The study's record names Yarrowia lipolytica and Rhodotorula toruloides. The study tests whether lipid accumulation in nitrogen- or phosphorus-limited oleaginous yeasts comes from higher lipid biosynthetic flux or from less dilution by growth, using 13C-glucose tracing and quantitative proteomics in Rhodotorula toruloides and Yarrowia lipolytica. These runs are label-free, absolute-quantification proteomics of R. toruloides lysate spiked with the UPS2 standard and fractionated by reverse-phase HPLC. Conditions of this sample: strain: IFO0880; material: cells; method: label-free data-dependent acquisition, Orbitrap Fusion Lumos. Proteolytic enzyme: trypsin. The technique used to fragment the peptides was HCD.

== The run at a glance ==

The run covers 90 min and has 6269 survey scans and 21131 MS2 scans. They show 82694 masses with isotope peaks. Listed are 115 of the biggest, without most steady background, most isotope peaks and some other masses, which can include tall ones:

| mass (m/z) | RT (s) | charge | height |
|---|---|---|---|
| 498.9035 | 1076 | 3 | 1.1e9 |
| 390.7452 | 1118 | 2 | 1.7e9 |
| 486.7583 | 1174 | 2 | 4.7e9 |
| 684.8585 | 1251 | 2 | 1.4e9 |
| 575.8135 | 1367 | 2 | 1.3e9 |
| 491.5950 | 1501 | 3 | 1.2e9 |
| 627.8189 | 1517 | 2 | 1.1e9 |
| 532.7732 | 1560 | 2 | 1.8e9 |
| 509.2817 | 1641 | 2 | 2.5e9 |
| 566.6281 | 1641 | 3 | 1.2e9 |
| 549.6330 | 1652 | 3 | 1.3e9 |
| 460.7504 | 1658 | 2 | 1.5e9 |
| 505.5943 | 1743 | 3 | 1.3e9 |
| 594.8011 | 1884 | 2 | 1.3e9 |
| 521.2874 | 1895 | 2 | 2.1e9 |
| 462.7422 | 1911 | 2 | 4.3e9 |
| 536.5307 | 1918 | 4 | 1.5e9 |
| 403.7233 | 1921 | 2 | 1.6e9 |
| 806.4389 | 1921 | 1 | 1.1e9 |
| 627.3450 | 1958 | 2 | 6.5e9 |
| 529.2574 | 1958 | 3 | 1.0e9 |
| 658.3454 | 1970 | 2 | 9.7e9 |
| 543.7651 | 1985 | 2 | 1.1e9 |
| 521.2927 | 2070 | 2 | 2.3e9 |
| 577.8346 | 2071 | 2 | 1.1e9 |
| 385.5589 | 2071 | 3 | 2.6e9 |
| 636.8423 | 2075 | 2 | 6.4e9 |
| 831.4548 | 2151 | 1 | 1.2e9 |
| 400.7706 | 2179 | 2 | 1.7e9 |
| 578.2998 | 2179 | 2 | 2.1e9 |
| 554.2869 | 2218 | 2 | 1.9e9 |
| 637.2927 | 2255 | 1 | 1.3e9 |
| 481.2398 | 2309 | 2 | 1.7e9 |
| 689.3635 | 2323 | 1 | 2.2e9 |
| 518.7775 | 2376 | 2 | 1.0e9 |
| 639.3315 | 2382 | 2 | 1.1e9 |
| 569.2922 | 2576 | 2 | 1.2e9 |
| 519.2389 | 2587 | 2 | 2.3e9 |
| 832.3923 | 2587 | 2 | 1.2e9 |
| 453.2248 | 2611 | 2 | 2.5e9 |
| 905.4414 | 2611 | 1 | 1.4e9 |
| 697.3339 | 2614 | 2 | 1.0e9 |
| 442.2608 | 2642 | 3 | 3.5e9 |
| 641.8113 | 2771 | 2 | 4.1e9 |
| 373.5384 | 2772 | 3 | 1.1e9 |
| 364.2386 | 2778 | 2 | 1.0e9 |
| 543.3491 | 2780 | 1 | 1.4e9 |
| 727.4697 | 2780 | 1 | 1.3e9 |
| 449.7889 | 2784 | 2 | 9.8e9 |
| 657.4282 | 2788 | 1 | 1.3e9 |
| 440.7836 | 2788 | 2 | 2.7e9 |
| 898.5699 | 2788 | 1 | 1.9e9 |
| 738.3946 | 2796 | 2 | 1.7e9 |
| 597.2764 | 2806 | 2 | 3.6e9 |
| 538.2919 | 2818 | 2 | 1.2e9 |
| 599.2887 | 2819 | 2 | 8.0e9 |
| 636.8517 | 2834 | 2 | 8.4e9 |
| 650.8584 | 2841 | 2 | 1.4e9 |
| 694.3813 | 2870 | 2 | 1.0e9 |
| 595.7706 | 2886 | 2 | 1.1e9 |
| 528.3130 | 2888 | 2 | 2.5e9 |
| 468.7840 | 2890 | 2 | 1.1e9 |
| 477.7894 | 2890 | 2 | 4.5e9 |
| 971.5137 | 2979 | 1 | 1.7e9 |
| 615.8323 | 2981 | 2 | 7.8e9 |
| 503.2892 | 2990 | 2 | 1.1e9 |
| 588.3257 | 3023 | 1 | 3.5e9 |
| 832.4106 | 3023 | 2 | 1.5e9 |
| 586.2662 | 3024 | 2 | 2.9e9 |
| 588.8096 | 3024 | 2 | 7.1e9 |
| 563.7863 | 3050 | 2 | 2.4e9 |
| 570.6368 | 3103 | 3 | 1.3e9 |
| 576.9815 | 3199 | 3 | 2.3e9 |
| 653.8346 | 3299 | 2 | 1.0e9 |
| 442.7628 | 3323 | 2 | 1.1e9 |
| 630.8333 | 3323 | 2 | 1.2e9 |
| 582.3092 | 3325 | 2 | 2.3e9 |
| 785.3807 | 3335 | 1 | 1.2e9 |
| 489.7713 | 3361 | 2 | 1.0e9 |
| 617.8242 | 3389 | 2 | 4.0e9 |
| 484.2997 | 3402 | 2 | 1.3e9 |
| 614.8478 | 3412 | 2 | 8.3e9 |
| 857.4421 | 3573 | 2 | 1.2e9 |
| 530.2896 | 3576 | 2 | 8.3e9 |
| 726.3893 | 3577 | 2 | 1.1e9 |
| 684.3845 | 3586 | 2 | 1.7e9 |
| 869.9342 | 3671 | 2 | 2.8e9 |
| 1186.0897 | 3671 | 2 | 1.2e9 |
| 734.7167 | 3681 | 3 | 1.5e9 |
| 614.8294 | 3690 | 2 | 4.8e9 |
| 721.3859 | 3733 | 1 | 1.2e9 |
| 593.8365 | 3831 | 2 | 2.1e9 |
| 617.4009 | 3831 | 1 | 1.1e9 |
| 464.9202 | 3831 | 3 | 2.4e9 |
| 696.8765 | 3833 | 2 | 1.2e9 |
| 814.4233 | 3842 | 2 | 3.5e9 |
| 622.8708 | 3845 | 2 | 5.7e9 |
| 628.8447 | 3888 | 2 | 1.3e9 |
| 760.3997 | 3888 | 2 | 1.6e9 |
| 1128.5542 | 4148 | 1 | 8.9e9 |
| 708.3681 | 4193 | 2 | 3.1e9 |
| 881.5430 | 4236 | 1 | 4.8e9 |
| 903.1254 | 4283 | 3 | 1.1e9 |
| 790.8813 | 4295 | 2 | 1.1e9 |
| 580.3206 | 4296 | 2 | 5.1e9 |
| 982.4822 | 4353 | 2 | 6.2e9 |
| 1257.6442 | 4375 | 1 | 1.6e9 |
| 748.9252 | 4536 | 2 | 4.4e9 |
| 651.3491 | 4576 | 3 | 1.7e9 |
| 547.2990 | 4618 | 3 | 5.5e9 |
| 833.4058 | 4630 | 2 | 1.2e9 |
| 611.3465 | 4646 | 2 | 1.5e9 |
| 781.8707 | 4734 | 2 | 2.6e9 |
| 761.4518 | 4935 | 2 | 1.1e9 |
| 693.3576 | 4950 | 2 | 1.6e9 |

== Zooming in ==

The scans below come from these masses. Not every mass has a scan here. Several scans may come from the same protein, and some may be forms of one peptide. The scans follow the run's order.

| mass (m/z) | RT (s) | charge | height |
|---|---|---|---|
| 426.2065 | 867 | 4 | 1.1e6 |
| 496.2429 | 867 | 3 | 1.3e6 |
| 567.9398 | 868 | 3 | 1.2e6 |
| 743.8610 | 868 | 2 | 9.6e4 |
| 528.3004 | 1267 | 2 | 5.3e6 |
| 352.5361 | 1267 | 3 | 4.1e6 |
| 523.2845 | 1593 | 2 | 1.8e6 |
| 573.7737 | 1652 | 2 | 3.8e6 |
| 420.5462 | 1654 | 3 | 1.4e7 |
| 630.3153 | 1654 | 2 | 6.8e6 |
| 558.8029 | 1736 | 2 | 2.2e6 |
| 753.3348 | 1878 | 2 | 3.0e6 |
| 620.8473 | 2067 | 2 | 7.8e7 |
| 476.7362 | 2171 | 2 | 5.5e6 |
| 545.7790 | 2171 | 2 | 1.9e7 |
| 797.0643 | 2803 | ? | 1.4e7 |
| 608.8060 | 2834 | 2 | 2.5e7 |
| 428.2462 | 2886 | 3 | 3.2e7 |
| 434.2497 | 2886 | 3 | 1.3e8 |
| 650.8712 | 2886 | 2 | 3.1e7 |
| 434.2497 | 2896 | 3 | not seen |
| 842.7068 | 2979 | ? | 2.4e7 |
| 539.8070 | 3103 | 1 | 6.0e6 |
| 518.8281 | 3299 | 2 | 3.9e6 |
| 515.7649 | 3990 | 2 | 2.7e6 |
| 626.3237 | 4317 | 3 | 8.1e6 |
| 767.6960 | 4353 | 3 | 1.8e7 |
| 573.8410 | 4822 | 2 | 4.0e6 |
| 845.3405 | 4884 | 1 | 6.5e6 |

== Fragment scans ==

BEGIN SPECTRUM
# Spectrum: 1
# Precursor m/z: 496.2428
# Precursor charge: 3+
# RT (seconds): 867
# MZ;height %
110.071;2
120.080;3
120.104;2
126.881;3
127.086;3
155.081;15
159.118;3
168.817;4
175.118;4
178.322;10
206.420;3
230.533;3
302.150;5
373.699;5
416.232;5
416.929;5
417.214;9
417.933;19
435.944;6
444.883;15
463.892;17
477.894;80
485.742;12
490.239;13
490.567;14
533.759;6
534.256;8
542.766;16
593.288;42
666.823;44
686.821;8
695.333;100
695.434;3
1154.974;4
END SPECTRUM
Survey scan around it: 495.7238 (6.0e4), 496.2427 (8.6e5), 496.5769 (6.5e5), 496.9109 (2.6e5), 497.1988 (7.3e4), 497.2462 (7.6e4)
Peaks accounted for: {"imm H": 110.071, "imm F": 120.080, "a2": 127.086, "b2": 155.081, "y1": 175.118, "b3": 302.150, "y7²⁺": 373.699, "y8²⁺": 417.214, "y12³⁺": 444.883, "y13³⁺": 463.892, "y9²⁺": 485.742, "parent-H2O³⁺": 490.239, "parent-NH3³⁺": 490.567, "y10-H2O²⁺": 533.759, "y10-NH3²⁺": 534.256, "y10²⁺": 542.766, "y11²⁺": 593.288, "y12²⁺": 666.823, "y13-NH3²⁺": 686.821, "y13²⁺": 695.333}
Best hit: PGFTNHSSSRPGSR
Conf.: 99%
Protein: chitin synthase (FGENESH: predicted gene_1.126, A0A0K3C723)

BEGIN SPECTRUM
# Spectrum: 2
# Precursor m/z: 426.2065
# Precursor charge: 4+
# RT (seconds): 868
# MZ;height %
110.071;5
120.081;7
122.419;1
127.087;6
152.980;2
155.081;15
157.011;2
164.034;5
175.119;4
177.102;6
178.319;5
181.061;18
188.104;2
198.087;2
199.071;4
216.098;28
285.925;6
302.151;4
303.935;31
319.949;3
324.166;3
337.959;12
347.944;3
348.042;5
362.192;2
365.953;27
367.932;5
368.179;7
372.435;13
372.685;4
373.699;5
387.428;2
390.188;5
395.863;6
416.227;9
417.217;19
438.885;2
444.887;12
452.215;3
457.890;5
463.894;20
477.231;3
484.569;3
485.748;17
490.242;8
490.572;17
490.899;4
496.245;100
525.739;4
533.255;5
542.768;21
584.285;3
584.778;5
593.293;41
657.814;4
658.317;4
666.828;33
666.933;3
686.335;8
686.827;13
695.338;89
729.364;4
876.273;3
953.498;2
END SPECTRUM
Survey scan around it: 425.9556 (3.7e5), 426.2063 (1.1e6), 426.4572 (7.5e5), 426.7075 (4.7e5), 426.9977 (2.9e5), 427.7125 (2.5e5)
Relative to scan 1, the neutral mass is about 215.09 Da heavier. The two peak together, so the shorter may have broken off the longer in the ion source. Shared peaks include scan 1's y8²⁺, y9²⁺, y10²⁺, y11²⁺, y12²⁺, y12³⁺, y13²⁺ and y13³⁺.
Peaks accounted for: {"imm H": 110.071, "imm F": 120.081, "PG-CO internal": 127.087, "PG internal": 155.081, "y1": 175.119, "a2": 188.104, "b2-H2O": 198.087, "b2-NH3": 199.071, "b2": 216.098, "y3-NH3": 302.151, "y9³⁺": 324.166, "y14⁴⁺": 372.435, "y14⁴⁺+i": 372.685, "y7²⁺": 373.699, "y11³⁺": 395.863, "y4": 416.227, "y8²⁺": 417.217, "y12³⁺": 444.887, "y13³⁺": 463.894, "y9-NH3²⁺": 477.231, "y9²⁺": 485.748, "y14³⁺": 496.245, "y10²⁺": 542.768, "y11-H2O²⁺": 584.285, "y11-NH3²⁺": 584.778, "y11²⁺": 593.293, "y12-NH3²⁺": 658.317, "y12²⁺": 666.828, "y13-H2O²⁺": 686.335, "y13-NH3²⁺": 686.827, "y13²⁺": 695.338, "y7-NH3": 729.364}
Best hit: SQPGFTNHSSSRPGSR
Conf.: 99%
Protein: chitin synthase (FGENESH: predicted gene_1.126, A0A0K3C723)

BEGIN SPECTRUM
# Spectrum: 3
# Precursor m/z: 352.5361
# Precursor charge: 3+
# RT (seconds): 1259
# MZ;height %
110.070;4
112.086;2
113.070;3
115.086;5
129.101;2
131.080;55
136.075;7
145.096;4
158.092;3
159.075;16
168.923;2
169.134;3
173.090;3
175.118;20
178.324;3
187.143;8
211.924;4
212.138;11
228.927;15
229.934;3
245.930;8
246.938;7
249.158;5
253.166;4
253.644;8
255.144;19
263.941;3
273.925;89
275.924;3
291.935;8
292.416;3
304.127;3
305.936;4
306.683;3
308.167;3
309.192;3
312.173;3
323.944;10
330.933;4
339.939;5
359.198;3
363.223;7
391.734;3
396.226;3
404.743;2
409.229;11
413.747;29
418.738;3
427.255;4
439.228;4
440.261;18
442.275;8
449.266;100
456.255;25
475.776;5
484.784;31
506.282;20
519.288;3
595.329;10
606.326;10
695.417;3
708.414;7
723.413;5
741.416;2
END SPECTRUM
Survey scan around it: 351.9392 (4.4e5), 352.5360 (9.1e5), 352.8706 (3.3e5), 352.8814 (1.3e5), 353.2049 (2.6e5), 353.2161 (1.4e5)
Peaks accounted for: {"imm R-NH3": 112.086, "a2": 131.080, "AT-CO internal": 145.096, "y1-NH3": 158.092, "b2": 159.075, "AT internal": 173.090, "y1": 175.118, "y5²⁺": 306.683, "y6²⁺": 363.223, "y7-H2O²⁺": 404.743, "y7²⁺": 413.747, "y4-NH3": 439.228, "y8-H2O²⁺": 440.261, "ATIR internal": 442.275, "y8²⁺": 449.266, "y4": 456.255, "y9-H2O²⁺": 475.776, "y9²⁺": 484.784, "y5-NH3": 595.329, "y6-NH3": 708.414}
Best hit: SAATIRPPSR
Conf.: 99%
Protein: BY PROTMAP: gi|472585609|gb|EMS23160.1| regulatory protein Ral2 [Rhodosporidium toruloides NP11] gi|647400705|emb|CDR46396.1| RHTO0S12e04038g1_1 [Rhodosporidium toruloides] (FGENESH: predicted gene_14.99, A0A0K3CNW6)

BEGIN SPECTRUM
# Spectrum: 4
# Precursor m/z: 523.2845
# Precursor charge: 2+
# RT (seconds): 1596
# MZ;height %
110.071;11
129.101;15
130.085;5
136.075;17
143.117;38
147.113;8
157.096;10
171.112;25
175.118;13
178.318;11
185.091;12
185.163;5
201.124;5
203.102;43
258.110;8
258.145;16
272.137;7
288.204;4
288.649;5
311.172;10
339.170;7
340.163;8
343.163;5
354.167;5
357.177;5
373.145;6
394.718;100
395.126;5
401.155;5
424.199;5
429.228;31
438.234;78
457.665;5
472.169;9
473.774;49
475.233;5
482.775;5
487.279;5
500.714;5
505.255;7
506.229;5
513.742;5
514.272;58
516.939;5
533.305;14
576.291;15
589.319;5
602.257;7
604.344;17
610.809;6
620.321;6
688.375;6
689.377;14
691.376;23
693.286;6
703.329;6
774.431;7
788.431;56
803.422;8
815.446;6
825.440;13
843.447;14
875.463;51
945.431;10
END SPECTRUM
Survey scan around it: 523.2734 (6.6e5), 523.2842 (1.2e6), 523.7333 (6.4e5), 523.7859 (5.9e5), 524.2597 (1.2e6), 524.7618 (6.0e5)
Peaks accounted for: {"a2": 143.117, "SP-CO internal": 157.096, "b2": 171.112, "y1": 175.118, "SP internal": 185.091, "SI internal": 201.124, "b3": 258.145, "y2": 288.204, "SPSA internal": 343.163, "y8²⁺": 394.718, "y9-H2O²⁺": 429.228, "y9²⁺": 438.234, "y5": 533.305, "y6": 604.344, "y7": 691.376, "y8": 788.431, "y9": 875.463}
Best hit: AVSPSASASIR
Conf.: 99%
Protein: BY PROTMAP: gi|647401354|emb|CDR47528.1| RHTO0S14e04896g1_1 [Rhodosporidium toruloides] (FGENESH: predicted gene_2.699, A0A0K3C7H8)

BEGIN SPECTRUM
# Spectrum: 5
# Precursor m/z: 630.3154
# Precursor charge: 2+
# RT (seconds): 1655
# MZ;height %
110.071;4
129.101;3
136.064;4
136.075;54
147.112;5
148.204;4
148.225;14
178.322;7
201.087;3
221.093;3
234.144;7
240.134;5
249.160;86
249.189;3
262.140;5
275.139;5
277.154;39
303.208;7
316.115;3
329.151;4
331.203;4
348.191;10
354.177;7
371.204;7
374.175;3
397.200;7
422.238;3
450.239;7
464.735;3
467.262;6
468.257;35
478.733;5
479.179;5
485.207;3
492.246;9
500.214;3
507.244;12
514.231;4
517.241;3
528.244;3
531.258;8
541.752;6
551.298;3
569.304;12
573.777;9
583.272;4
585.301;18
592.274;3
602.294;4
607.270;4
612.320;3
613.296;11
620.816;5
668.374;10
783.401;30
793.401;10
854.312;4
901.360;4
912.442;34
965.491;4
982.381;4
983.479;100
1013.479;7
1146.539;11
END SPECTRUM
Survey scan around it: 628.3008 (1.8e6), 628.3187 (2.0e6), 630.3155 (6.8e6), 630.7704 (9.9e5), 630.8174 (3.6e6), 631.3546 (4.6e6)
Peaks accounted for: {"imm H": 110.071, "y1-H2O": 129.101, "imm Y": 136.075, "y1": 147.112, "AE internal": 201.087, "y2": 234.144, "a2": 249.160, "b2": 277.154, "AED internal": 316.115, "b3": 348.191, "y3-NH3": 354.177, "y3": 371.204, "y4": 468.257, "YAED internal": 479.179, "y9²⁺": 492.246, "y5-H2O": 551.298, "y5": 569.304, "y10²⁺": 573.777, "y6": 668.374, "y7": 783.401, "y8": 912.442, "y9": 983.479, "y10": 1146.539}
Best hit: LYAEDVTPHSK
Conf.: 99%
Protein: BY PROTMAP: gi|647394435|emb|CDR35664.1| RHTO0S01e04368g1_1 [Rhodosporidium toruloides] (FGENESH: predicted gene_10.164, A0A0K3CQJ6)

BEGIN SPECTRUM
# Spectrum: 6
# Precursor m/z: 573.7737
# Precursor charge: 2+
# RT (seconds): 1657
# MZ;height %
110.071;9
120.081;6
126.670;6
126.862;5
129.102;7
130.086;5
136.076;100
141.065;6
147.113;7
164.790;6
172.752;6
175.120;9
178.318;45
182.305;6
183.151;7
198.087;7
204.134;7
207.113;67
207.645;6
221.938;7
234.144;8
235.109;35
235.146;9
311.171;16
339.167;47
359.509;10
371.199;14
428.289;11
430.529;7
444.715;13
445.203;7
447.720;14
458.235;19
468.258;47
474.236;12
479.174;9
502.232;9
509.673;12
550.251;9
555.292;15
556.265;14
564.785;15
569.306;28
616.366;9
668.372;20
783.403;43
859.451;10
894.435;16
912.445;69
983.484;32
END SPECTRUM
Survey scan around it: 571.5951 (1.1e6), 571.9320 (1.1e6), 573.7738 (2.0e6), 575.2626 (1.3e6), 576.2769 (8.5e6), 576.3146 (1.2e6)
Against scan 5, this peptide measures about 113.08 Da lighter. The two peak together, so the shorter may have broken off the longer in the ion source. The peaks in common include scan 5's y2, y3, y4, y5, y6, y7, y8 and y9. Moved by the same mass: that scan's b3 to 235.109 (b2 here).
Peaks accounted for: {"imm H": 110.071, "y1-H2O": 129.102, "y1-NH3": 130.086, "imm Y": 136.076, "y1": 147.113, "a2": 207.113, "y2": 234.144, "b2": 235.109, "y3": 371.199, "y8-H2O²⁺": 447.720, "y4": 468.258, "b4": 479.174, "y5": 569.306, "y6": 668.372, "y7": 783.403, "y8-H2O": 894.435, "y8": 912.445, "y9": 983.484}
Best hit: YAEDVTPHSK
Conf.: 99%
Protein: BY PROTMAP: gi|647394435|emb|CDR35664.1| RHTO0S01e04368g1_1 [Rhodosporidium toruloides] (FGENESH: predicted gene_10.164, A0A0K3CQJ6)

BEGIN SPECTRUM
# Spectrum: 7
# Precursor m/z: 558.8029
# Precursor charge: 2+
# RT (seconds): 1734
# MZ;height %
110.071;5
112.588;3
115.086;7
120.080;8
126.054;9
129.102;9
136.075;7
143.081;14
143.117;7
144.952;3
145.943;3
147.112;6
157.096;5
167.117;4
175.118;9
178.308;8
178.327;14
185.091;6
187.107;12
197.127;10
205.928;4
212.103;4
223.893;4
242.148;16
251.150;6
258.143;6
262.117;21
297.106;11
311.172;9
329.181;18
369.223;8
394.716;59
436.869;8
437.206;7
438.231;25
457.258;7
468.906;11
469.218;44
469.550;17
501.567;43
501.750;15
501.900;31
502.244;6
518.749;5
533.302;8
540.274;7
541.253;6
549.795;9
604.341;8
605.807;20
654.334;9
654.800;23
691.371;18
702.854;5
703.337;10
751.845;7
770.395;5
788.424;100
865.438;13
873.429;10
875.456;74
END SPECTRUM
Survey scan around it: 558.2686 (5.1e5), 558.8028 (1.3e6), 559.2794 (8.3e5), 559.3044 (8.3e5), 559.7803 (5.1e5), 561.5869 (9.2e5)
Compared with scan 4, this peptide measures about 71.04 Da heavier. Shared peaks include that scan's y1, y5, y6, y7, y8, y8²⁺, y9 and y9²⁺. Shifted by that mass: scan 4's b2 to 242.148 (b3 here), b3 to 329.181 (b4 here).
Peaks accounted for: {"a2": 115.086, "b2": 143.081, "SP-CO internal": 157.096, "y1": 175.118, "SP internal": 185.091, "VS internal": 187.107, "b3": 242.148, "AVS internal": 258.143, "b4-H2O": 311.172, "b4": 329.181, "y8²⁺": 394.716, "y9²⁺": 438.231, "y5": 533.302, "parent-H2O²⁺": 549.795, "y6": 604.341, "y7": 691.371, "y8": 788.424, "y9": 875.456}
Best hit: AAVSPSASASIR
Conf.: 99%
Protein: BY PROTMAP: gi|647401354|emb|CDR47528.1| RHTO0S14e04896g1_1 [Rhodosporidium toruloides] (FGENESH: predicted gene_2.699, A0A0K3C7H8)

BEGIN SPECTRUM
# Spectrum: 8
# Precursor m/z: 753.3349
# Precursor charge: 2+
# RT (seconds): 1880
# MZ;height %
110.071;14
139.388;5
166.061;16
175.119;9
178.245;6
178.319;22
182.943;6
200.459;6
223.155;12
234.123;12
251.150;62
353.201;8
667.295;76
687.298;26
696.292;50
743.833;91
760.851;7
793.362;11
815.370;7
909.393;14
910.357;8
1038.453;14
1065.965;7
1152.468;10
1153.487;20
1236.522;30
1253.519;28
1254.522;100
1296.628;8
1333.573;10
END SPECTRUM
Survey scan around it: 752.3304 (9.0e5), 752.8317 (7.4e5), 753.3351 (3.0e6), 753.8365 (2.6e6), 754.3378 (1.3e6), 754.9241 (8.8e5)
Peaks accounted for: {"y1": 175.119, "y11²⁺": 667.295, "y5": 687.298, "y6": 815.370, "y10": 1236.522, "y11": 1333.573}
Best hit: TAPSGNYQGYYER
Conf.: 90%
Protein: RNA methyltransferase (FGENESH: predicted gene_10.210, A0A0K3CLD8)

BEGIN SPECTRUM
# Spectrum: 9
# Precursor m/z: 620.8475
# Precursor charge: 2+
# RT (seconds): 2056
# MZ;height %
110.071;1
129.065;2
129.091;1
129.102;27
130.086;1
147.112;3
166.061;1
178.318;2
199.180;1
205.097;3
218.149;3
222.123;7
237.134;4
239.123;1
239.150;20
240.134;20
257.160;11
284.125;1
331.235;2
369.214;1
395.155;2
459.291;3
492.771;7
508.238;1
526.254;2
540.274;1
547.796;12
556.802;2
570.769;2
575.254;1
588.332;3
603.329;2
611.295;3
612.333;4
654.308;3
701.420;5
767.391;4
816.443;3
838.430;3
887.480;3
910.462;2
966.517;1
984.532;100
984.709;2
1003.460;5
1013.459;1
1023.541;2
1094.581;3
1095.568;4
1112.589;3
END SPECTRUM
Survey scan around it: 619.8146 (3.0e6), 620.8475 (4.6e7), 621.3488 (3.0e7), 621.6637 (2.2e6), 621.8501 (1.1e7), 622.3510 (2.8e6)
Peaks accounted for: {"y1-H2O": 129.102, "y1-NH3": 130.086, "y1": 147.112, "y2": 218.149, "b2-H2O": 239.150, "b2-NH3": 240.134, "b2": 257.160, "PAD internal": 284.125, "y3": 331.235, "y4": 459.291, "y9²⁺": 492.771, "b5": 540.274, "b10²⁺": 547.796, "y10²⁺": 556.802, "y5": 588.332, "parent-NH3²⁺": 612.333, "PADIEQ internal": 654.308, "y6": 701.420, "y7": 816.443, "y8": 887.480, "b8": 910.462, "y9-H2O": 966.517, "y9": 984.532, "b9": 1023.541, "b10": 1094.581, "y10-NH3": 1095.568, "y10": 1112.589}
Best hit: KQPADIEQLAK
Conf.: 99%
Protein: BY PROTMAP: gi|472583760|gb|EMS21384.1| G2/M transition checkpoint protein Sum2 [Rhodosporidium toruloides NP11] gi|647402178|emb|CDR48458.1| RHTO0S18e00496g1_1 [Rhodosporidium toruloides] (FGENESH: predicted gene_4.111, A0A0K3C9P0)

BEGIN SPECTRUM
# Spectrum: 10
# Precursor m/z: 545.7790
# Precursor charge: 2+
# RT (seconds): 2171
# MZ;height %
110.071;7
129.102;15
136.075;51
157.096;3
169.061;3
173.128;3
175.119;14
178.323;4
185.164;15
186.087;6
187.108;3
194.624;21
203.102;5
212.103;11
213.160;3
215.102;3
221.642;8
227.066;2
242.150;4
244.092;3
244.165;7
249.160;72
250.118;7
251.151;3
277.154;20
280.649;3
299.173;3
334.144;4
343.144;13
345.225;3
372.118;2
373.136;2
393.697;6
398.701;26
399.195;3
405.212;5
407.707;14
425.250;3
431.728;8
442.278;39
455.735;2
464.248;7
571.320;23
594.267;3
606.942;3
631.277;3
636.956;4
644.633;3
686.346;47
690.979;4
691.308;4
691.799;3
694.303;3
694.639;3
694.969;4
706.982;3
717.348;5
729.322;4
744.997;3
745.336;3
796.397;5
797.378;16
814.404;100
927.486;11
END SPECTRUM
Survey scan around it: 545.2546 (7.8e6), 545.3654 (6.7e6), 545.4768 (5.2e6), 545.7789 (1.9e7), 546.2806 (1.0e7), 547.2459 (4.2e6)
Peaks accounted for: {"imm Y": 136.075, "y1": 175.119, "y4²⁺": 221.642, "LQ internal": 242.150, "QD internal": 244.092, "a2": 249.160, "b2": 277.154, "y3": 345.225, "QDE internal": 373.136, "y7-H2O²⁺": 398.701, "y7-NH3²⁺": 399.195, "b3": 405.212, "y7²⁺": 407.707, "y4-NH3": 425.250, "y4": 442.278, "y8-NH3²⁺": 455.735, "y8²⁺": 464.248, "y5": 571.320, "b5-H2O": 631.277, "y6": 686.346, "y7-H2O": 796.397, "y7-NH3": 797.378, "y7": 814.404, "y8": 927.486}
Best hit: YLQDEPGLR
Conf.: 99%
Protein: ABC1 family-domain containing protein (FGENESH: predicted gene_12.266, A0A0K3CP43)

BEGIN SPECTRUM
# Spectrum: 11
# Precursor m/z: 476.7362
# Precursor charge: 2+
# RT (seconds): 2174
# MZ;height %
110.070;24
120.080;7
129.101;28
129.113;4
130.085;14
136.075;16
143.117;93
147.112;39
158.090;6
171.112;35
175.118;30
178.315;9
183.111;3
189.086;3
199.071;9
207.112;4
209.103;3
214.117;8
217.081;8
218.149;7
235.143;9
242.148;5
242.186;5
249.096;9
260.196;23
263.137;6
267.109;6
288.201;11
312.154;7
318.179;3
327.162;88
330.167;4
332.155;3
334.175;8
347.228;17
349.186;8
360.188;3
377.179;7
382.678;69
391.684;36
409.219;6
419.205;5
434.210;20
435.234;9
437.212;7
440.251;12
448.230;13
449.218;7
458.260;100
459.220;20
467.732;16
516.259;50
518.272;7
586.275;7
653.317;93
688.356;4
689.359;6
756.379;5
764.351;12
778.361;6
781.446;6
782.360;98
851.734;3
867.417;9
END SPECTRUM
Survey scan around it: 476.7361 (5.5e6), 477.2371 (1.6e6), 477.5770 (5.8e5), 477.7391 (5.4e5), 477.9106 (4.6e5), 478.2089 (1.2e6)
Peaks accounted for: {"imm H": 110.070, "imm R": 129.113, "a2": 143.117, "y1-NH3": 158.090, "b2": 171.112, "y1": 175.118, "EH-H2O internal": 249.096, "EH internal": 267.109, "y2": 288.201, "y4²⁺": 327.162, "y5-H2O²⁺": 382.678, "y5²⁺": 391.684, "a4": 409.219, "b4-H2O": 419.205, "b4": 437.212, "y6²⁺": 448.230, "parent-H2O²⁺": 467.732, "y3": 516.259, "y4": 653.317, "y5-H2O": 764.351, "b6": 778.361, "y5": 782.360}
Best hit: GLEHC[+125.0477]LR
Conf.: 95%
Protein: BY PROTMAP: gi|647394435|emb|CDR35664.1| RHTO0S01e04368g1_1 [Rhodosporidium toruloides] (FGENESH: predicted gene_10.164, A0A0K3CQJ6)

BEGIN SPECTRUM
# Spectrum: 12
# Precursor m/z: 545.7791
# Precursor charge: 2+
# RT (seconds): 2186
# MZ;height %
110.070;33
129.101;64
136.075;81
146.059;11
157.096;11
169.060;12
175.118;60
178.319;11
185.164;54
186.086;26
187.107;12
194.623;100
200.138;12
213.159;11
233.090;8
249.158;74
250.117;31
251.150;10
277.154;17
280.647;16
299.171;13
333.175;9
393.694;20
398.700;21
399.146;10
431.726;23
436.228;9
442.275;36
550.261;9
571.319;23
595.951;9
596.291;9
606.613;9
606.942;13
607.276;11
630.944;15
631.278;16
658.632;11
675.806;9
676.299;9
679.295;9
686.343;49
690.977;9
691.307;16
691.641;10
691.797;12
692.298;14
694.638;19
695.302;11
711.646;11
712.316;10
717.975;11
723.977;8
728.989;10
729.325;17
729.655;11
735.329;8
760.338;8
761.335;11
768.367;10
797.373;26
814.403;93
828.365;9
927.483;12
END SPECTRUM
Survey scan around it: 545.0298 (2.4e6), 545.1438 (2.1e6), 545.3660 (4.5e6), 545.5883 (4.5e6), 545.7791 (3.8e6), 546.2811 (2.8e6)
Same precursor as scan 10 and at about the same time. The peaks in common include that scan's b2, y1, y4, y5, y6, y7 and y8.
Peaks accounted for: {"imm Y": 136.075, "y1": 175.118, "a2": 249.158, "b2": 277.154, "y7-H2O²⁺": 398.700, "DEPG internal": 399.146, "y4": 442.275, "y5": 571.319, "y6": 686.343, "y7-NH3": 797.373, "y7": 814.403, "y8": 927.483}
Best hit: YLQDEPGLR
Conf.: 99%
Protein: ABC1 family-domain containing protein (FGENESH: predicted gene_12.266, A0A0K3CP43)

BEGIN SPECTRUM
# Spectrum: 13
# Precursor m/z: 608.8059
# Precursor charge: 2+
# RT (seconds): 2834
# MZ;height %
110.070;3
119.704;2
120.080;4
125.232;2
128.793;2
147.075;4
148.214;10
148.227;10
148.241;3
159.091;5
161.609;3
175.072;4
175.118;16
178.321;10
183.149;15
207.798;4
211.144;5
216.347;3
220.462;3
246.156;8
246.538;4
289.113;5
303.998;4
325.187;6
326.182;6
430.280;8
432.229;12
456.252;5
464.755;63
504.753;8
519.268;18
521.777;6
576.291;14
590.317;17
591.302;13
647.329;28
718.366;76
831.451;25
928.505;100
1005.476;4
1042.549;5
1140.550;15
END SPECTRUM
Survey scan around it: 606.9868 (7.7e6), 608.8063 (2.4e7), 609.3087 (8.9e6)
Peaks accounted for: {"a2": 147.075, "imm W": 159.091, "b2": 175.072, "y1": 175.118, "PL-CO internal": 183.149, "PL internal": 211.144, "y2": 246.156, "b3": 289.113, "NPL internal": 325.187, "y3": 432.229, "y8²⁺": 464.755, "y4": 519.268, "y9²⁺": 521.777, "y5": 647.329, "y6": 718.366, "y7": 831.451, "y8": 928.505, "y9": 1042.549}
Best hit: SSNPLAQSWAR
Conf.: 99%
Protein: RHTO0S29e00782g1_1 (RHTO0S_29e00782g, A0A061BJU6)

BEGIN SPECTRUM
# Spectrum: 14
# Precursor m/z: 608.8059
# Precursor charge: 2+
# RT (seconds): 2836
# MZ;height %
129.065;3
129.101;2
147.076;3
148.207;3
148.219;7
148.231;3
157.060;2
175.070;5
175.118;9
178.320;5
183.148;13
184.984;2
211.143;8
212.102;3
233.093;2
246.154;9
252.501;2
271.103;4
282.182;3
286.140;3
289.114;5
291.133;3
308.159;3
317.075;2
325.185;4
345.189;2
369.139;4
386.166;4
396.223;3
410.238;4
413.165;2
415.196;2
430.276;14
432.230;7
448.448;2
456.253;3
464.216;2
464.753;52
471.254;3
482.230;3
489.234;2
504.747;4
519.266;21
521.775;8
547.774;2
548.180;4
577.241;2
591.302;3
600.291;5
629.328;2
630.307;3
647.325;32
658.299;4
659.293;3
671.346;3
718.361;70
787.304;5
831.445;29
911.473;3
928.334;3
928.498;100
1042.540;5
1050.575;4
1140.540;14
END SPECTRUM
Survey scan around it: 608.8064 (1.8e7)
Same precursor as scan 13 and at about the same time. Shared peaks include that scan's y4, y5, y6, y7, y8, y8²⁺, y9 and y9²⁺.
Peaks accounted for: {"a2": 147.076, "b2-H2O": 157.060, "b2": 175.070, "y1": 175.118, "PL-CO internal": 183.148, "PL internal": 211.143, "NP internal": 212.102, "y2": 246.154, "b3-H2O": 271.103, "PLA internal": 282.182, "b3": 289.114, "NPL internal": 325.185, "b4-NH3": 369.139, "b4": 386.166, "NPLA internal": 396.223, "PLAQ internal": 410.238, "y3": 432.230, "y8²⁺": 464.753, "y4": 519.266, "y9²⁺": 521.775, "parent-NH3²⁺": 600.291, "y5": 647.325, "y6": 718.361, "y7": 831.445, "y8-NH3": 911.473, "y8": 928.498, "y9": 1042.540}
Best hit: SSNPLAQSWAR
Conf.: 99%
Protein: RHTO0S29e00782g1_1 (RHTO0S_29e00782g, A0A061BJU6)

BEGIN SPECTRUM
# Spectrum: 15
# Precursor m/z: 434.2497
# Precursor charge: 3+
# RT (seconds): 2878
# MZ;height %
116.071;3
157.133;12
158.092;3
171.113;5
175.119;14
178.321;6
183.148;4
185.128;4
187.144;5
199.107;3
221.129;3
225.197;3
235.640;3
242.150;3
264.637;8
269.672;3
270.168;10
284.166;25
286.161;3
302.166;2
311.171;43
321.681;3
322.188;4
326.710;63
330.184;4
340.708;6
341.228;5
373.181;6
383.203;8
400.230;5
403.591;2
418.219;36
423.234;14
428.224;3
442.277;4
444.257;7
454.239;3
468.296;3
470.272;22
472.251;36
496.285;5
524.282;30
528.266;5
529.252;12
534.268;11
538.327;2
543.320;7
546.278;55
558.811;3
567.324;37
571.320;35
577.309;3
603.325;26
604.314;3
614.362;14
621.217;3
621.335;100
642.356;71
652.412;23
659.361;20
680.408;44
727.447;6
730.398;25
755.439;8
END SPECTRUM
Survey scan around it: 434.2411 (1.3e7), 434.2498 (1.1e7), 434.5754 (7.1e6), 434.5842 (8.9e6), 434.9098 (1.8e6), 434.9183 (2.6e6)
Peaks accounted for: {"a2": 157.133, "y1-NH3": 158.092, "PT-CO internal": 171.113, "y1": 175.119, "b2": 185.128, "PT internal": 199.107, "b4²⁺": 235.640, "b5²⁺": 284.166, "y5-H2O²⁺": 302.166, "y5²⁺": 311.171, "y2": 322.188, "b6²⁺": 340.708, "b3": 341.228, "REP internal": 383.203, "y3": 423.234, "a4": 442.277, "b4": 470.272, "y8-NH3²⁺": 472.251, "LREP internal": 496.285, "y4": 524.282, "y9²⁺": 558.811, "b5": 567.324, "y5-H2O": 603.325, "y5-NH3": 604.314, "y5": 621.335, "a6": 652.412, "b6": 680.408}
Best hit: ALREPLPTTFR
Conf.: 99%
Protein: BY PROTMAP: gi|647394435|emb|CDR35664.1| RHTO0S01e04368g1_1 [Rhodosporidium toruloides] (FGENESH: predicted gene_10.164, A0A0K3CQJ6)

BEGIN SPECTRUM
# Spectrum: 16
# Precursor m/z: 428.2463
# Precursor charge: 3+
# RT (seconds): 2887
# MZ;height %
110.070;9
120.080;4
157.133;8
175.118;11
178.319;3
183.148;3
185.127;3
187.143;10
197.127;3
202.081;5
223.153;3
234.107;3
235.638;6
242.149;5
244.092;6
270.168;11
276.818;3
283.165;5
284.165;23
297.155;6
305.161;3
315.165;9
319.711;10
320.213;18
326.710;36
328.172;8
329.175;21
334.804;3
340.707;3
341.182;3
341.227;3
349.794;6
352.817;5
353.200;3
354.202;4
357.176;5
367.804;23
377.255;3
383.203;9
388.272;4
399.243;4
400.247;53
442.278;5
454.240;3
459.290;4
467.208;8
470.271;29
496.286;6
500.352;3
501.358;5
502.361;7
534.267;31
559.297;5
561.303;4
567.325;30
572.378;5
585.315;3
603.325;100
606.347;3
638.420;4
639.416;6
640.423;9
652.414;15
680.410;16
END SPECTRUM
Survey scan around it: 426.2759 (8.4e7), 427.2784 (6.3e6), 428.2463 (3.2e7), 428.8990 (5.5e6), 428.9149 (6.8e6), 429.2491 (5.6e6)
Peaks accounted for: {"imm F": 120.080, "a2": 157.133, "y1": 175.118, "b2": 185.127, "b4²⁺": 235.638, "b5²⁺": 284.165, "y2-NH3": 305.161, "b6²⁺": 340.707, "b3": 341.227, "REP internal": 383.203, "a4": 442.278, "b4": 470.271, "LREP internal": 496.286, "b5": 567.325, "y5-H2O": 585.315, "y5": 603.325, "y10²⁺": 606.347, "a6": 652.414, "b6": 680.410}
Best hit: ALREPLPT[-18.0106]TFR
Conf.: 45%
Lower-ranked matches: ALREPLPTT[-18.0106]FR - 45%
Too few site-determining ions to place the modification firmly.
Protein: BY PROTMAP: gi|647394435|emb|CDR35664.1| RHTO0S01e04368g1_1 [Rhodosporidium toruloides] (FGENESH: predicted gene_10.164, A0A0K3CQJ6)

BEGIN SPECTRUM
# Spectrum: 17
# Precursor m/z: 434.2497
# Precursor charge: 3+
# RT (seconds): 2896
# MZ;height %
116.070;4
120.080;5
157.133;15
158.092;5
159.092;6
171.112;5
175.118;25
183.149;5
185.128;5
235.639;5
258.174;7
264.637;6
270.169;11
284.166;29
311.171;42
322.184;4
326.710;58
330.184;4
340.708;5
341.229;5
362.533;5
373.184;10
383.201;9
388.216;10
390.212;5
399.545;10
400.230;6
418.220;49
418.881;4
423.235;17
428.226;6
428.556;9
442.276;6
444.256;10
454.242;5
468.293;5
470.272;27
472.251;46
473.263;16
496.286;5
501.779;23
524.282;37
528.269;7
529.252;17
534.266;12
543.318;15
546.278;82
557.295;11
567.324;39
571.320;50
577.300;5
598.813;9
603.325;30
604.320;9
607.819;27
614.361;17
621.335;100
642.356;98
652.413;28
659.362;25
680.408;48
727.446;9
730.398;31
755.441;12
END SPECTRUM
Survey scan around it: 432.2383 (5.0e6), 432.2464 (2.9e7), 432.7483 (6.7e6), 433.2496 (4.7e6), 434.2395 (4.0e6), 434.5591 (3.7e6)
The same precursor as scan 15 and at about the same time. Recurring here: that scan's b6, b6²⁺, y1, y2, y3, y4, y5 and y5²⁺.
Peaks accounted for: {"imm F": 120.080, "a2": 157.133, "y1-NH3": 158.092, "y1": 175.118, "b2": 185.128, "b4²⁺": 235.639, "b5²⁺": 284.166, "y5²⁺": 311.171, "y2": 322.184, "b6²⁺": 340.708, "b3": 341.229, "REP internal": 383.201, "y3": 423.235, "a4": 442.276, "b4": 470.272, "y8-NH3²⁺": 472.251, "LREP internal": 496.286, "y4": 524.282, "b5": 567.324, "y5-H2O": 603.325, "y5": 621.335, "a6": 652.413, "b6": 680.408}
Best hit: ALREPLPTTFR
Conf.: 99%
Protein: BY PROTMAP: gi|647394435|emb|CDR35664.1| RHTO0S01e04368g1_1 [Rhodosporidium toruloides] (FGENESH: predicted gene_10.164, A0A0K3CQJ6)

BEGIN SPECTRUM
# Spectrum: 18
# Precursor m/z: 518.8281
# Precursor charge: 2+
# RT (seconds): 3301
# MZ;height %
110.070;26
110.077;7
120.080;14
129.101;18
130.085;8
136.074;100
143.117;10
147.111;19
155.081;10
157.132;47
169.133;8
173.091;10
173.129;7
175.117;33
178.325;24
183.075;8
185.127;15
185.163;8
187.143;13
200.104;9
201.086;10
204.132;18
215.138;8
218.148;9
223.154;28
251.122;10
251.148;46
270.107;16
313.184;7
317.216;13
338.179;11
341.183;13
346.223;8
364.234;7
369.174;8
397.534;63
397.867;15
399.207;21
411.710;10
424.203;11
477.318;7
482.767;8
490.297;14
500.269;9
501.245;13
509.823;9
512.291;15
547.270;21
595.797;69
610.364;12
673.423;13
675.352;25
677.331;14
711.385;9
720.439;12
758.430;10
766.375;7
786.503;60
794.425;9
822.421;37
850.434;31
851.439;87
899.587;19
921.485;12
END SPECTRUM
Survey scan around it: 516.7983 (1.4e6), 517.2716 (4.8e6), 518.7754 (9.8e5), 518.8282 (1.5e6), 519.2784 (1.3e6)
Peaks accounted for: {"imm H": 110.070, "y1-H2O": 129.101, "y1-NH3": 130.085, "y1": 147.111, "y2": 204.132, "a2": 223.154, "b2": 251.148, "y3": 317.216, "b3-H2O": 346.223, "b3": 364.234, "b4": 477.318, "parent-H2O²⁺": 509.823, "y7": 673.423, "b7": 720.439, "y8": 786.503, "y9": 899.587}
Best hit: HLLIGSVIGK
Conf.: 99%
Protein: BY PROTMAP: gi|647401354|emb|CDR47528.1| RHTO0S14e04896g1_1 [Rhodosporidium toruloides] (FGENESH: predicted gene_2.699, A0A0K3C7H8)

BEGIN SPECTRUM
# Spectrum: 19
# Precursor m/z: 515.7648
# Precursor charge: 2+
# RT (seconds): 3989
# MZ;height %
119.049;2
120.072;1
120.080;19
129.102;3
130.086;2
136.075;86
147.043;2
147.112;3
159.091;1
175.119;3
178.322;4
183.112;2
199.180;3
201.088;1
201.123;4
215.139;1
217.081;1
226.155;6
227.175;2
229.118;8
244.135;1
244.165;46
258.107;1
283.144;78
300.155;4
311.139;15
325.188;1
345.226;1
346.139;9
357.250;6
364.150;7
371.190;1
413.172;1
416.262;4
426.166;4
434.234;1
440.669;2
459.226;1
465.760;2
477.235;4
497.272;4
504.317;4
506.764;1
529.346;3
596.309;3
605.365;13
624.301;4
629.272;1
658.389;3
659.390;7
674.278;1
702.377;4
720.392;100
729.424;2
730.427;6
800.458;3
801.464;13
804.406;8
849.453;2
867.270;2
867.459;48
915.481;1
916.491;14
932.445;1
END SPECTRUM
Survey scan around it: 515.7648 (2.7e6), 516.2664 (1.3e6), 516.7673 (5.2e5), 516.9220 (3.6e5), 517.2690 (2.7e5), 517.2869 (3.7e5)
Peaks accounted for: {"imm F": 120.080, "y1-H2O": 129.102, "y1-NH3": 130.086, "imm Y": 136.075, "y1": 147.112, "DT internal": 217.081, "y2-H2O": 226.155, "y2": 244.165, "a2": 283.144, "b2": 311.139, "FDT-H2O internal": 346.139, "y3": 357.250, "FDT internal": 364.150, "b3": 426.166, "y7²⁺": 434.234, "DTFL internal": 477.235, "y4": 504.317, "parent-H2O²⁺": 506.764, "y5": 605.365, "b5": 674.278, "y6-H2O": 702.377, "y6": 720.392, "y7-H2O": 849.453, "y7": 867.459}
Best hit: YFDTFLPK
Conf.: 99%
Protein: chitin synthase (FGENESH: predicted gene_1.126, A0A0K3C723)

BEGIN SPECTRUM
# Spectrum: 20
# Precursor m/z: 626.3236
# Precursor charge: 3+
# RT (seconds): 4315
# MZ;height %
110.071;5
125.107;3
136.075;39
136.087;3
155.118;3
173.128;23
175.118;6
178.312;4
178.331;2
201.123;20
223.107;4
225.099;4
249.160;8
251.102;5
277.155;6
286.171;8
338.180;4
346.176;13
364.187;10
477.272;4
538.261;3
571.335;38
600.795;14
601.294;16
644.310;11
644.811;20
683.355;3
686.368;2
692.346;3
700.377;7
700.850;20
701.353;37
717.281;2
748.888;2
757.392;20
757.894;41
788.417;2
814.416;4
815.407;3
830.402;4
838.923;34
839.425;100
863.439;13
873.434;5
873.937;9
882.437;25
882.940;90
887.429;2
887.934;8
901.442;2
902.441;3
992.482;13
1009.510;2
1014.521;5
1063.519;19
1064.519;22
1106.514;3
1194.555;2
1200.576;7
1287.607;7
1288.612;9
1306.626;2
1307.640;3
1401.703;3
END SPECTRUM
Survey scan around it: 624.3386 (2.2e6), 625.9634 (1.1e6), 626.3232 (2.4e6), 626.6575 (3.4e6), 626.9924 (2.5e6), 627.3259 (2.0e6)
Peaks accounted for: {"imm H": 110.071, "imm Y": 136.075, "a2": 173.128, "y1": 175.118, "b2": 201.123, "SY-CO internal": 223.107, "SH internal": 225.099, "YL-CO internal": 249.160, "SY internal": 251.102, "YL internal": 277.155, "y4²⁺": 286.171, "LSH internal": 338.180, "b3-H2O": 346.176, "b3": 364.187, "b4": 477.272, "y4": 571.335, "y9²⁺": 600.795, "y9²⁺+i": 601.294, "y10²⁺": 644.310, "b11-H2O²⁺": 644.811, "y5-NH3": 683.355, "y5": 700.377, "y11²⁺": 700.850, "y12²⁺": 757.392, "y13²⁺": 838.923, "y6": 863.439, "y14-H2O²⁺": 873.434, "y14-H2O²⁺+i": 873.937, "y14²⁺": 882.437, "y7": 992.482, "b9": 1014.521, "y8": 1063.519, "y8+i": 1064.519, "y9": 1200.576, "y10": 1287.607, "b11-H2O": 1288.612, "b11": 1306.626, "b11+i": 1307.640}
Best hit: LSYLLSHAEYEPWIR
Conf.: 99%
Protein: a variant or close relative of AarF domain-containing kinase (Rt10032_c02g1169, A0A511K9Y4)

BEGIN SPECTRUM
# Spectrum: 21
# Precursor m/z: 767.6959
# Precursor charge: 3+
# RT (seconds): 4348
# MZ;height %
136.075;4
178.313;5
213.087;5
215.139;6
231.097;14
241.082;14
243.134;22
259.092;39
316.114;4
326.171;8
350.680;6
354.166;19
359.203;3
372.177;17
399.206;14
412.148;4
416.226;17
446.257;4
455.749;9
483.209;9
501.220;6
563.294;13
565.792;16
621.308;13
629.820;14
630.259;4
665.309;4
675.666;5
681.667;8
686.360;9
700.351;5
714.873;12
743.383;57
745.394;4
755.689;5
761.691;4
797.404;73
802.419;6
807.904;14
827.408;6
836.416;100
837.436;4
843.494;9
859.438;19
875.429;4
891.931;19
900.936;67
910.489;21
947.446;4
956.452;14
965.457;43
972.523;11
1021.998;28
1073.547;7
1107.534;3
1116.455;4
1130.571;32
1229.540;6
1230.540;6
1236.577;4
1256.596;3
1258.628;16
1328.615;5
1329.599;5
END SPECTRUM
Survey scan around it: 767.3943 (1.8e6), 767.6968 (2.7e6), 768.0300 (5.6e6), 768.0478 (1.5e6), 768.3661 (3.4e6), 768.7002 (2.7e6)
Peaks accounted for: {"imm Y": 136.075, "EL-CO internal": 215.139, "a2": 231.097, "b2-H2O": 241.082, "EL internal": 243.134, "b2": 259.092, "EEG internal": 316.114, "y6²⁺": 350.680, "b3-H2O": 354.166, "y3": 359.203, "b3": 372.177, "y7²⁺": 399.206, "y4": 416.226, "y8²⁺": 455.749, "b4-H2O": 483.209, "b4": 501.220, "y5": 563.294, "y10²⁺": 565.792, "y11-NH3²⁺": 621.308, "y11²⁺": 629.820, "b5": 630.259, "y19³⁺": 681.667, "y12²⁺": 686.360, "y6": 700.351, "y13²⁺": 714.873, "y14²⁺": 743.383, "parent-H2O³⁺": 761.691, "y7": 797.404, "y15²⁺": 807.904, "y16-H2O²⁺": 827.408, "y16²⁺": 836.416, "y17-H2O²⁺": 891.931, "y17²⁺": 900.936, "y8": 910.489, "y18-H2O²⁺": 956.452, "y18²⁺": 965.457, "y19²⁺": 1021.998, "y9": 1073.547, "y10": 1130.571, "y11": 1258.628}
Best hit: EELEEGEGGLQGYLPHFGPSR
Conf.: 99%
Protein: chitin synthase (FGENESH: predicted gene_1.126, A0A0K3C723)

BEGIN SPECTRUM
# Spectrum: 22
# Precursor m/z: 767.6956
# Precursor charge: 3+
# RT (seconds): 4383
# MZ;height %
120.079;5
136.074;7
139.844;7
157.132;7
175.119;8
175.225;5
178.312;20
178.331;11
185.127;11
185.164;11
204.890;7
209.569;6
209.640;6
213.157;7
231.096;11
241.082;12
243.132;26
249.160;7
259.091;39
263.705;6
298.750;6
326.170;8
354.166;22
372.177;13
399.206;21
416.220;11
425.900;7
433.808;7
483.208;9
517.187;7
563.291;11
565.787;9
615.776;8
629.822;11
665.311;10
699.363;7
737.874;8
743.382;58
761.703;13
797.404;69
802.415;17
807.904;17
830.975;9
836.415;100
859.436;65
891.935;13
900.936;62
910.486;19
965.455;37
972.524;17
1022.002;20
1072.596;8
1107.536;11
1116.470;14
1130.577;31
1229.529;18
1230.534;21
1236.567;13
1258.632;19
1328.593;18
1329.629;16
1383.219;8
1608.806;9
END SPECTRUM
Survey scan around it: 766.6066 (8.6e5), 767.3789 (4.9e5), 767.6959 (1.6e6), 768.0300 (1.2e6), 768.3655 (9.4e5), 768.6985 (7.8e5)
Same precursor as scan 21. Recurring here: that scan's y11, y11²⁺, y14²⁺, y15²⁺, y16²⁺, y17²⁺, y18²⁺ and y19²⁺.
Peaks accounted for: {"imm F": 120.079, "imm Y": 136.074, "y1": 175.119, "a2": 231.096, "b2-H2O": 241.082, "EL internal": 243.132, "b2": 259.091, "b3-H2O": 354.166, "b3": 372.177, "y7²⁺": 399.206, "y4": 416.220, "b4-H2O": 483.208, "y5": 563.291, "y10²⁺": 565.787, "y11²⁺": 629.822, "y14²⁺": 743.382, "parent-H2O³⁺": 761.703, "y7": 797.404, "y15²⁺": 807.904, "y16²⁺": 836.415, "y17-H2O²⁺": 891.935, "y17²⁺": 900.936, "y8": 910.486, "y18²⁺": 965.455, "y19²⁺": 1022.002, "y10": 1130.577, "y11": 1258.632}
Best hit: EELEEGEGGLQGYLPHFGPSR
Conf.: 99%
Protein: chitin synthase (FGENESH: predicted gene_1.126, A0A0K3C723)

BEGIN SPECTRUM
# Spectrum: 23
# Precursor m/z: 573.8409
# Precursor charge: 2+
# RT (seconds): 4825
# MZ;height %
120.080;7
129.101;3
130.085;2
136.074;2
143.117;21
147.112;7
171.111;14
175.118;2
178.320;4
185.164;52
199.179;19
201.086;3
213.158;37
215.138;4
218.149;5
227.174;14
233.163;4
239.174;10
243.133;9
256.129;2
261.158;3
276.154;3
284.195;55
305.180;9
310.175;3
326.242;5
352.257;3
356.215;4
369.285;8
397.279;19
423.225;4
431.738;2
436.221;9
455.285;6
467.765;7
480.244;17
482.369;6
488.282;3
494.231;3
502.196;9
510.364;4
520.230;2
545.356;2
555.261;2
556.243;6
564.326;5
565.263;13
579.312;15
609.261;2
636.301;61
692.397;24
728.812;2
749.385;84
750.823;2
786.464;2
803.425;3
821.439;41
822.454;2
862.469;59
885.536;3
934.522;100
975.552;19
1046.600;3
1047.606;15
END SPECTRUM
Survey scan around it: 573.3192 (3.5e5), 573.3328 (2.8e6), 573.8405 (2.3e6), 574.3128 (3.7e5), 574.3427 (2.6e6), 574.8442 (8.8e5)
Peaks accounted for: {"imm F": 120.080, "y1-H2O": 129.101, "y1-NH3": 130.085, "y1": 147.112, "a2": 185.164, "b2": 213.158, "y2": 276.154, "b3": 326.242, "LLE internal": 356.215, "y3": 423.225, "b4": 455.285, "y8²⁺": 467.765, "y4": 480.244, "y5": 579.312, "y6": 692.397, "y7-H2O": 803.425, "y7": 821.439, "y8": 934.522, "y9": 1047.606}
Best hit: VLLELVGFEK
Conf.: 99%
Protein: RNA methyltransferase (FGENESH: predicted gene_10.210, A0A0K3CLD8)

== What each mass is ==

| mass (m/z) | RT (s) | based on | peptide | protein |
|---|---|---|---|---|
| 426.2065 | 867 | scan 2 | SQPGFTNHSSSRPGSR | chitin synthase (A0A0K3C723) |
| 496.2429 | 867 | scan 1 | PGFTNHSSSRPGSR | chitin synthase (A0A0K3C723) |
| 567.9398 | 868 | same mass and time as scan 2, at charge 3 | SQPGFTNHSSSRPGSR | chitin synthase (A0A0K3C723) |
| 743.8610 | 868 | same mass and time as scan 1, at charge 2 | PGFTNHSSSRPGSR | chitin synthase (A0A0K3C723) |
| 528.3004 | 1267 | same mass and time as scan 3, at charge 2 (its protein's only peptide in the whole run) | SAATIRPPSR | BY PROTMAP: gi|472585609|gb|EMS23160.1| regulatory protein Ral2 [Rhodosporidium toruloides NP11] gi|647400705|emb|CDR46396.1| RHTO0S12e04038g1_1 [Rhodosporidium toruloides] (A0A0K3CNW6) (rests on one peptide) |
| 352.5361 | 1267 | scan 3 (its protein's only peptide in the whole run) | SAATIRPPSR | BY PROTMAP: gi|472585609|gb|EMS23160.1| regulatory protein Ral2 [Rhodosporidium toruloides NP11] gi|647400705|emb|CDR46396.1| RHTO0S12e04038g1_1 [Rhodosporidium toruloides] (A0A0K3CNW6) (rests on one peptide) |
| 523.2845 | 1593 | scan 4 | AVSPSASASIR | BY PROTMAP: gi|647401354|emb|CDR47528.1| RHTO0S14e04896g1_1 [Rhodosporidium toruloides] (A0A0K3C7H8) |
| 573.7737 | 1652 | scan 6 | YAEDVTPHSK | BY PROTMAP: gi|647394435|emb|CDR35664.1| RHTO0S01e04368g1_1 [Rhodosporidium toruloides] (A0A0K3CQJ6) |
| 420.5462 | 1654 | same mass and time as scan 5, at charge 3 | LYAEDVTPHSK | BY PROTMAP: gi|647394435|emb|CDR35664.1| RHTO0S01e04368g1_1 [Rhodosporidium toruloides] (A0A0K3CQJ6) |
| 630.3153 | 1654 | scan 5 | LYAEDVTPHSK | BY PROTMAP: gi|647394435|emb|CDR35664.1| RHTO0S01e04368g1_1 [Rhodosporidium toruloides] (A0A0K3CQJ6) |
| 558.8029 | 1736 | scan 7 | AAVSPSASASIR | BY PROTMAP: gi|647401354|emb|CDR47528.1| RHTO0S14e04896g1_1 [Rhodosporidium toruloides] (A0A0K3C7H8) |
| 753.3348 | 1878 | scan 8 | TAPSGNYQGYYER | RNA methyltransferase (A0A0K3CLD8) |
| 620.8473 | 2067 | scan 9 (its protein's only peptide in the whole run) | KQPADIEQLAK | BY PROTMAP: gi|472583760|gb|EMS21384.1| G2/M transition checkpoint protein Sum2 [Rhodosporidium toruloides NP11] gi|647402178|emb|CDR48458.1| RHTO0S18e00496g1_1 [Rhodosporidium toruloides] (A0A0K3C9P0) (rests on one peptide) |
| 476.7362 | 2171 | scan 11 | GLEHC[+125.0477]LR | BY PROTMAP: gi|647394435|emb|CDR35664.1| RHTO0S01e04368g1_1 [Rhodosporidium toruloides] (A0A0K3CQJ6) |
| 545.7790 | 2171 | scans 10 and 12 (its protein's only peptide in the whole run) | YLQDEPGLR | ABC1 family-domain containing protein (A0A0K3CP43) (rests on one peptide) |
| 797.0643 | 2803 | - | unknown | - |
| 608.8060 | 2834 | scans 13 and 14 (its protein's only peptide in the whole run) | SSNPLAQSWAR | RHTO0S29e00782g1_1 (A0A061BJU6) (rests on one peptide) |
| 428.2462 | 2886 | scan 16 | ALREPLPT[-18.0106]TFR (site uncertain) | BY PROTMAP: gi|647394435|emb|CDR35664.1| RHTO0S01e04368g1_1 [Rhodosporidium toruloides] (A0A0K3CQJ6) |
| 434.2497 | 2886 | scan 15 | ALREPLPTTFR | BY PROTMAP: gi|647394435|emb|CDR35664.1| RHTO0S01e04368g1_1 [Rhodosporidium toruloides] (A0A0K3CQJ6) |
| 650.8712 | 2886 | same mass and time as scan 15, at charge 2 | ALREPLPTTFR | BY PROTMAP: gi|647394435|emb|CDR35664.1| RHTO0S01e04368g1_1 [Rhodosporidium toruloides] (A0A0K3CQJ6) |
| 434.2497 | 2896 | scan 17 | ALREPLPTTFR | BY PROTMAP: gi|647394435|emb|CDR35664.1| RHTO0S01e04368g1_1 [Rhodosporidium toruloides] (A0A0K3CQJ6) |
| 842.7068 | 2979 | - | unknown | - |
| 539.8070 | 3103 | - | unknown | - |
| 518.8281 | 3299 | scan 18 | HLLIGSVIGK | BY PROTMAP: gi|647401354|emb|CDR47528.1| RHTO0S14e04896g1_1 [Rhodosporidium toruloides] (A0A0K3C7H8) |
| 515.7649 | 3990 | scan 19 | YFDTFLPK | chitin synthase (A0A0K3C723) |
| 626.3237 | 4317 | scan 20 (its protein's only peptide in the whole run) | LSYLLSHAEYEPWIR | a variant or close relative of AarF domain-containing kinase (A0A511K9Y4) (rests on one peptide) |
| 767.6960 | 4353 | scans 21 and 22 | EELEEGEGGLQGYLPHFGPSR | chitin synthase (A0A0K3C723) |
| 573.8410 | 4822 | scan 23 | VLLELVGFEK | RNA methyltransferase (A0A0K3CLD8) |
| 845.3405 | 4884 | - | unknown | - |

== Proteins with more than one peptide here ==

- Scans 1, 2, 19, 21 and 22: 4 peptides of chitin synthase (FGENESH: predicted gene_1.126, A0A0K3C723). These scans cover residues 417-432, 841-861 and 1217-1224 of its 2063 residues.
- Scans 4, 7 and 18: 3 peptides of BY PROTMAP: gi|647401354|emb|CDR47528.1| RHTO0S14e04896g1_1 [Rhodosporidium toruloides] (FGENESH: predicted gene_2.699, A0A0K3C7H8). These scans cover residues 147-158 and 163-172 of its 435 residues.
- Scans 5, 6, 11, 15, 16 and 17: 4 peptides of BY PROTMAP: gi|647394435|emb|CDR35664.1| RHTO0S01e04368g1_1 [Rhodosporidium toruloides] (FGENESH: predicted gene_10.164, A0A0K3CQJ6). These scans cover residues 57-67, 476-482 and 770-780 of its 839 residues.
- Scans 8 and 23: 2 peptides of RNA methyltransferase (FGENESH: predicted gene_10.210, A0A0K3CLD8). These scans cover residues 64-76 and 360-369 of its 715 residues.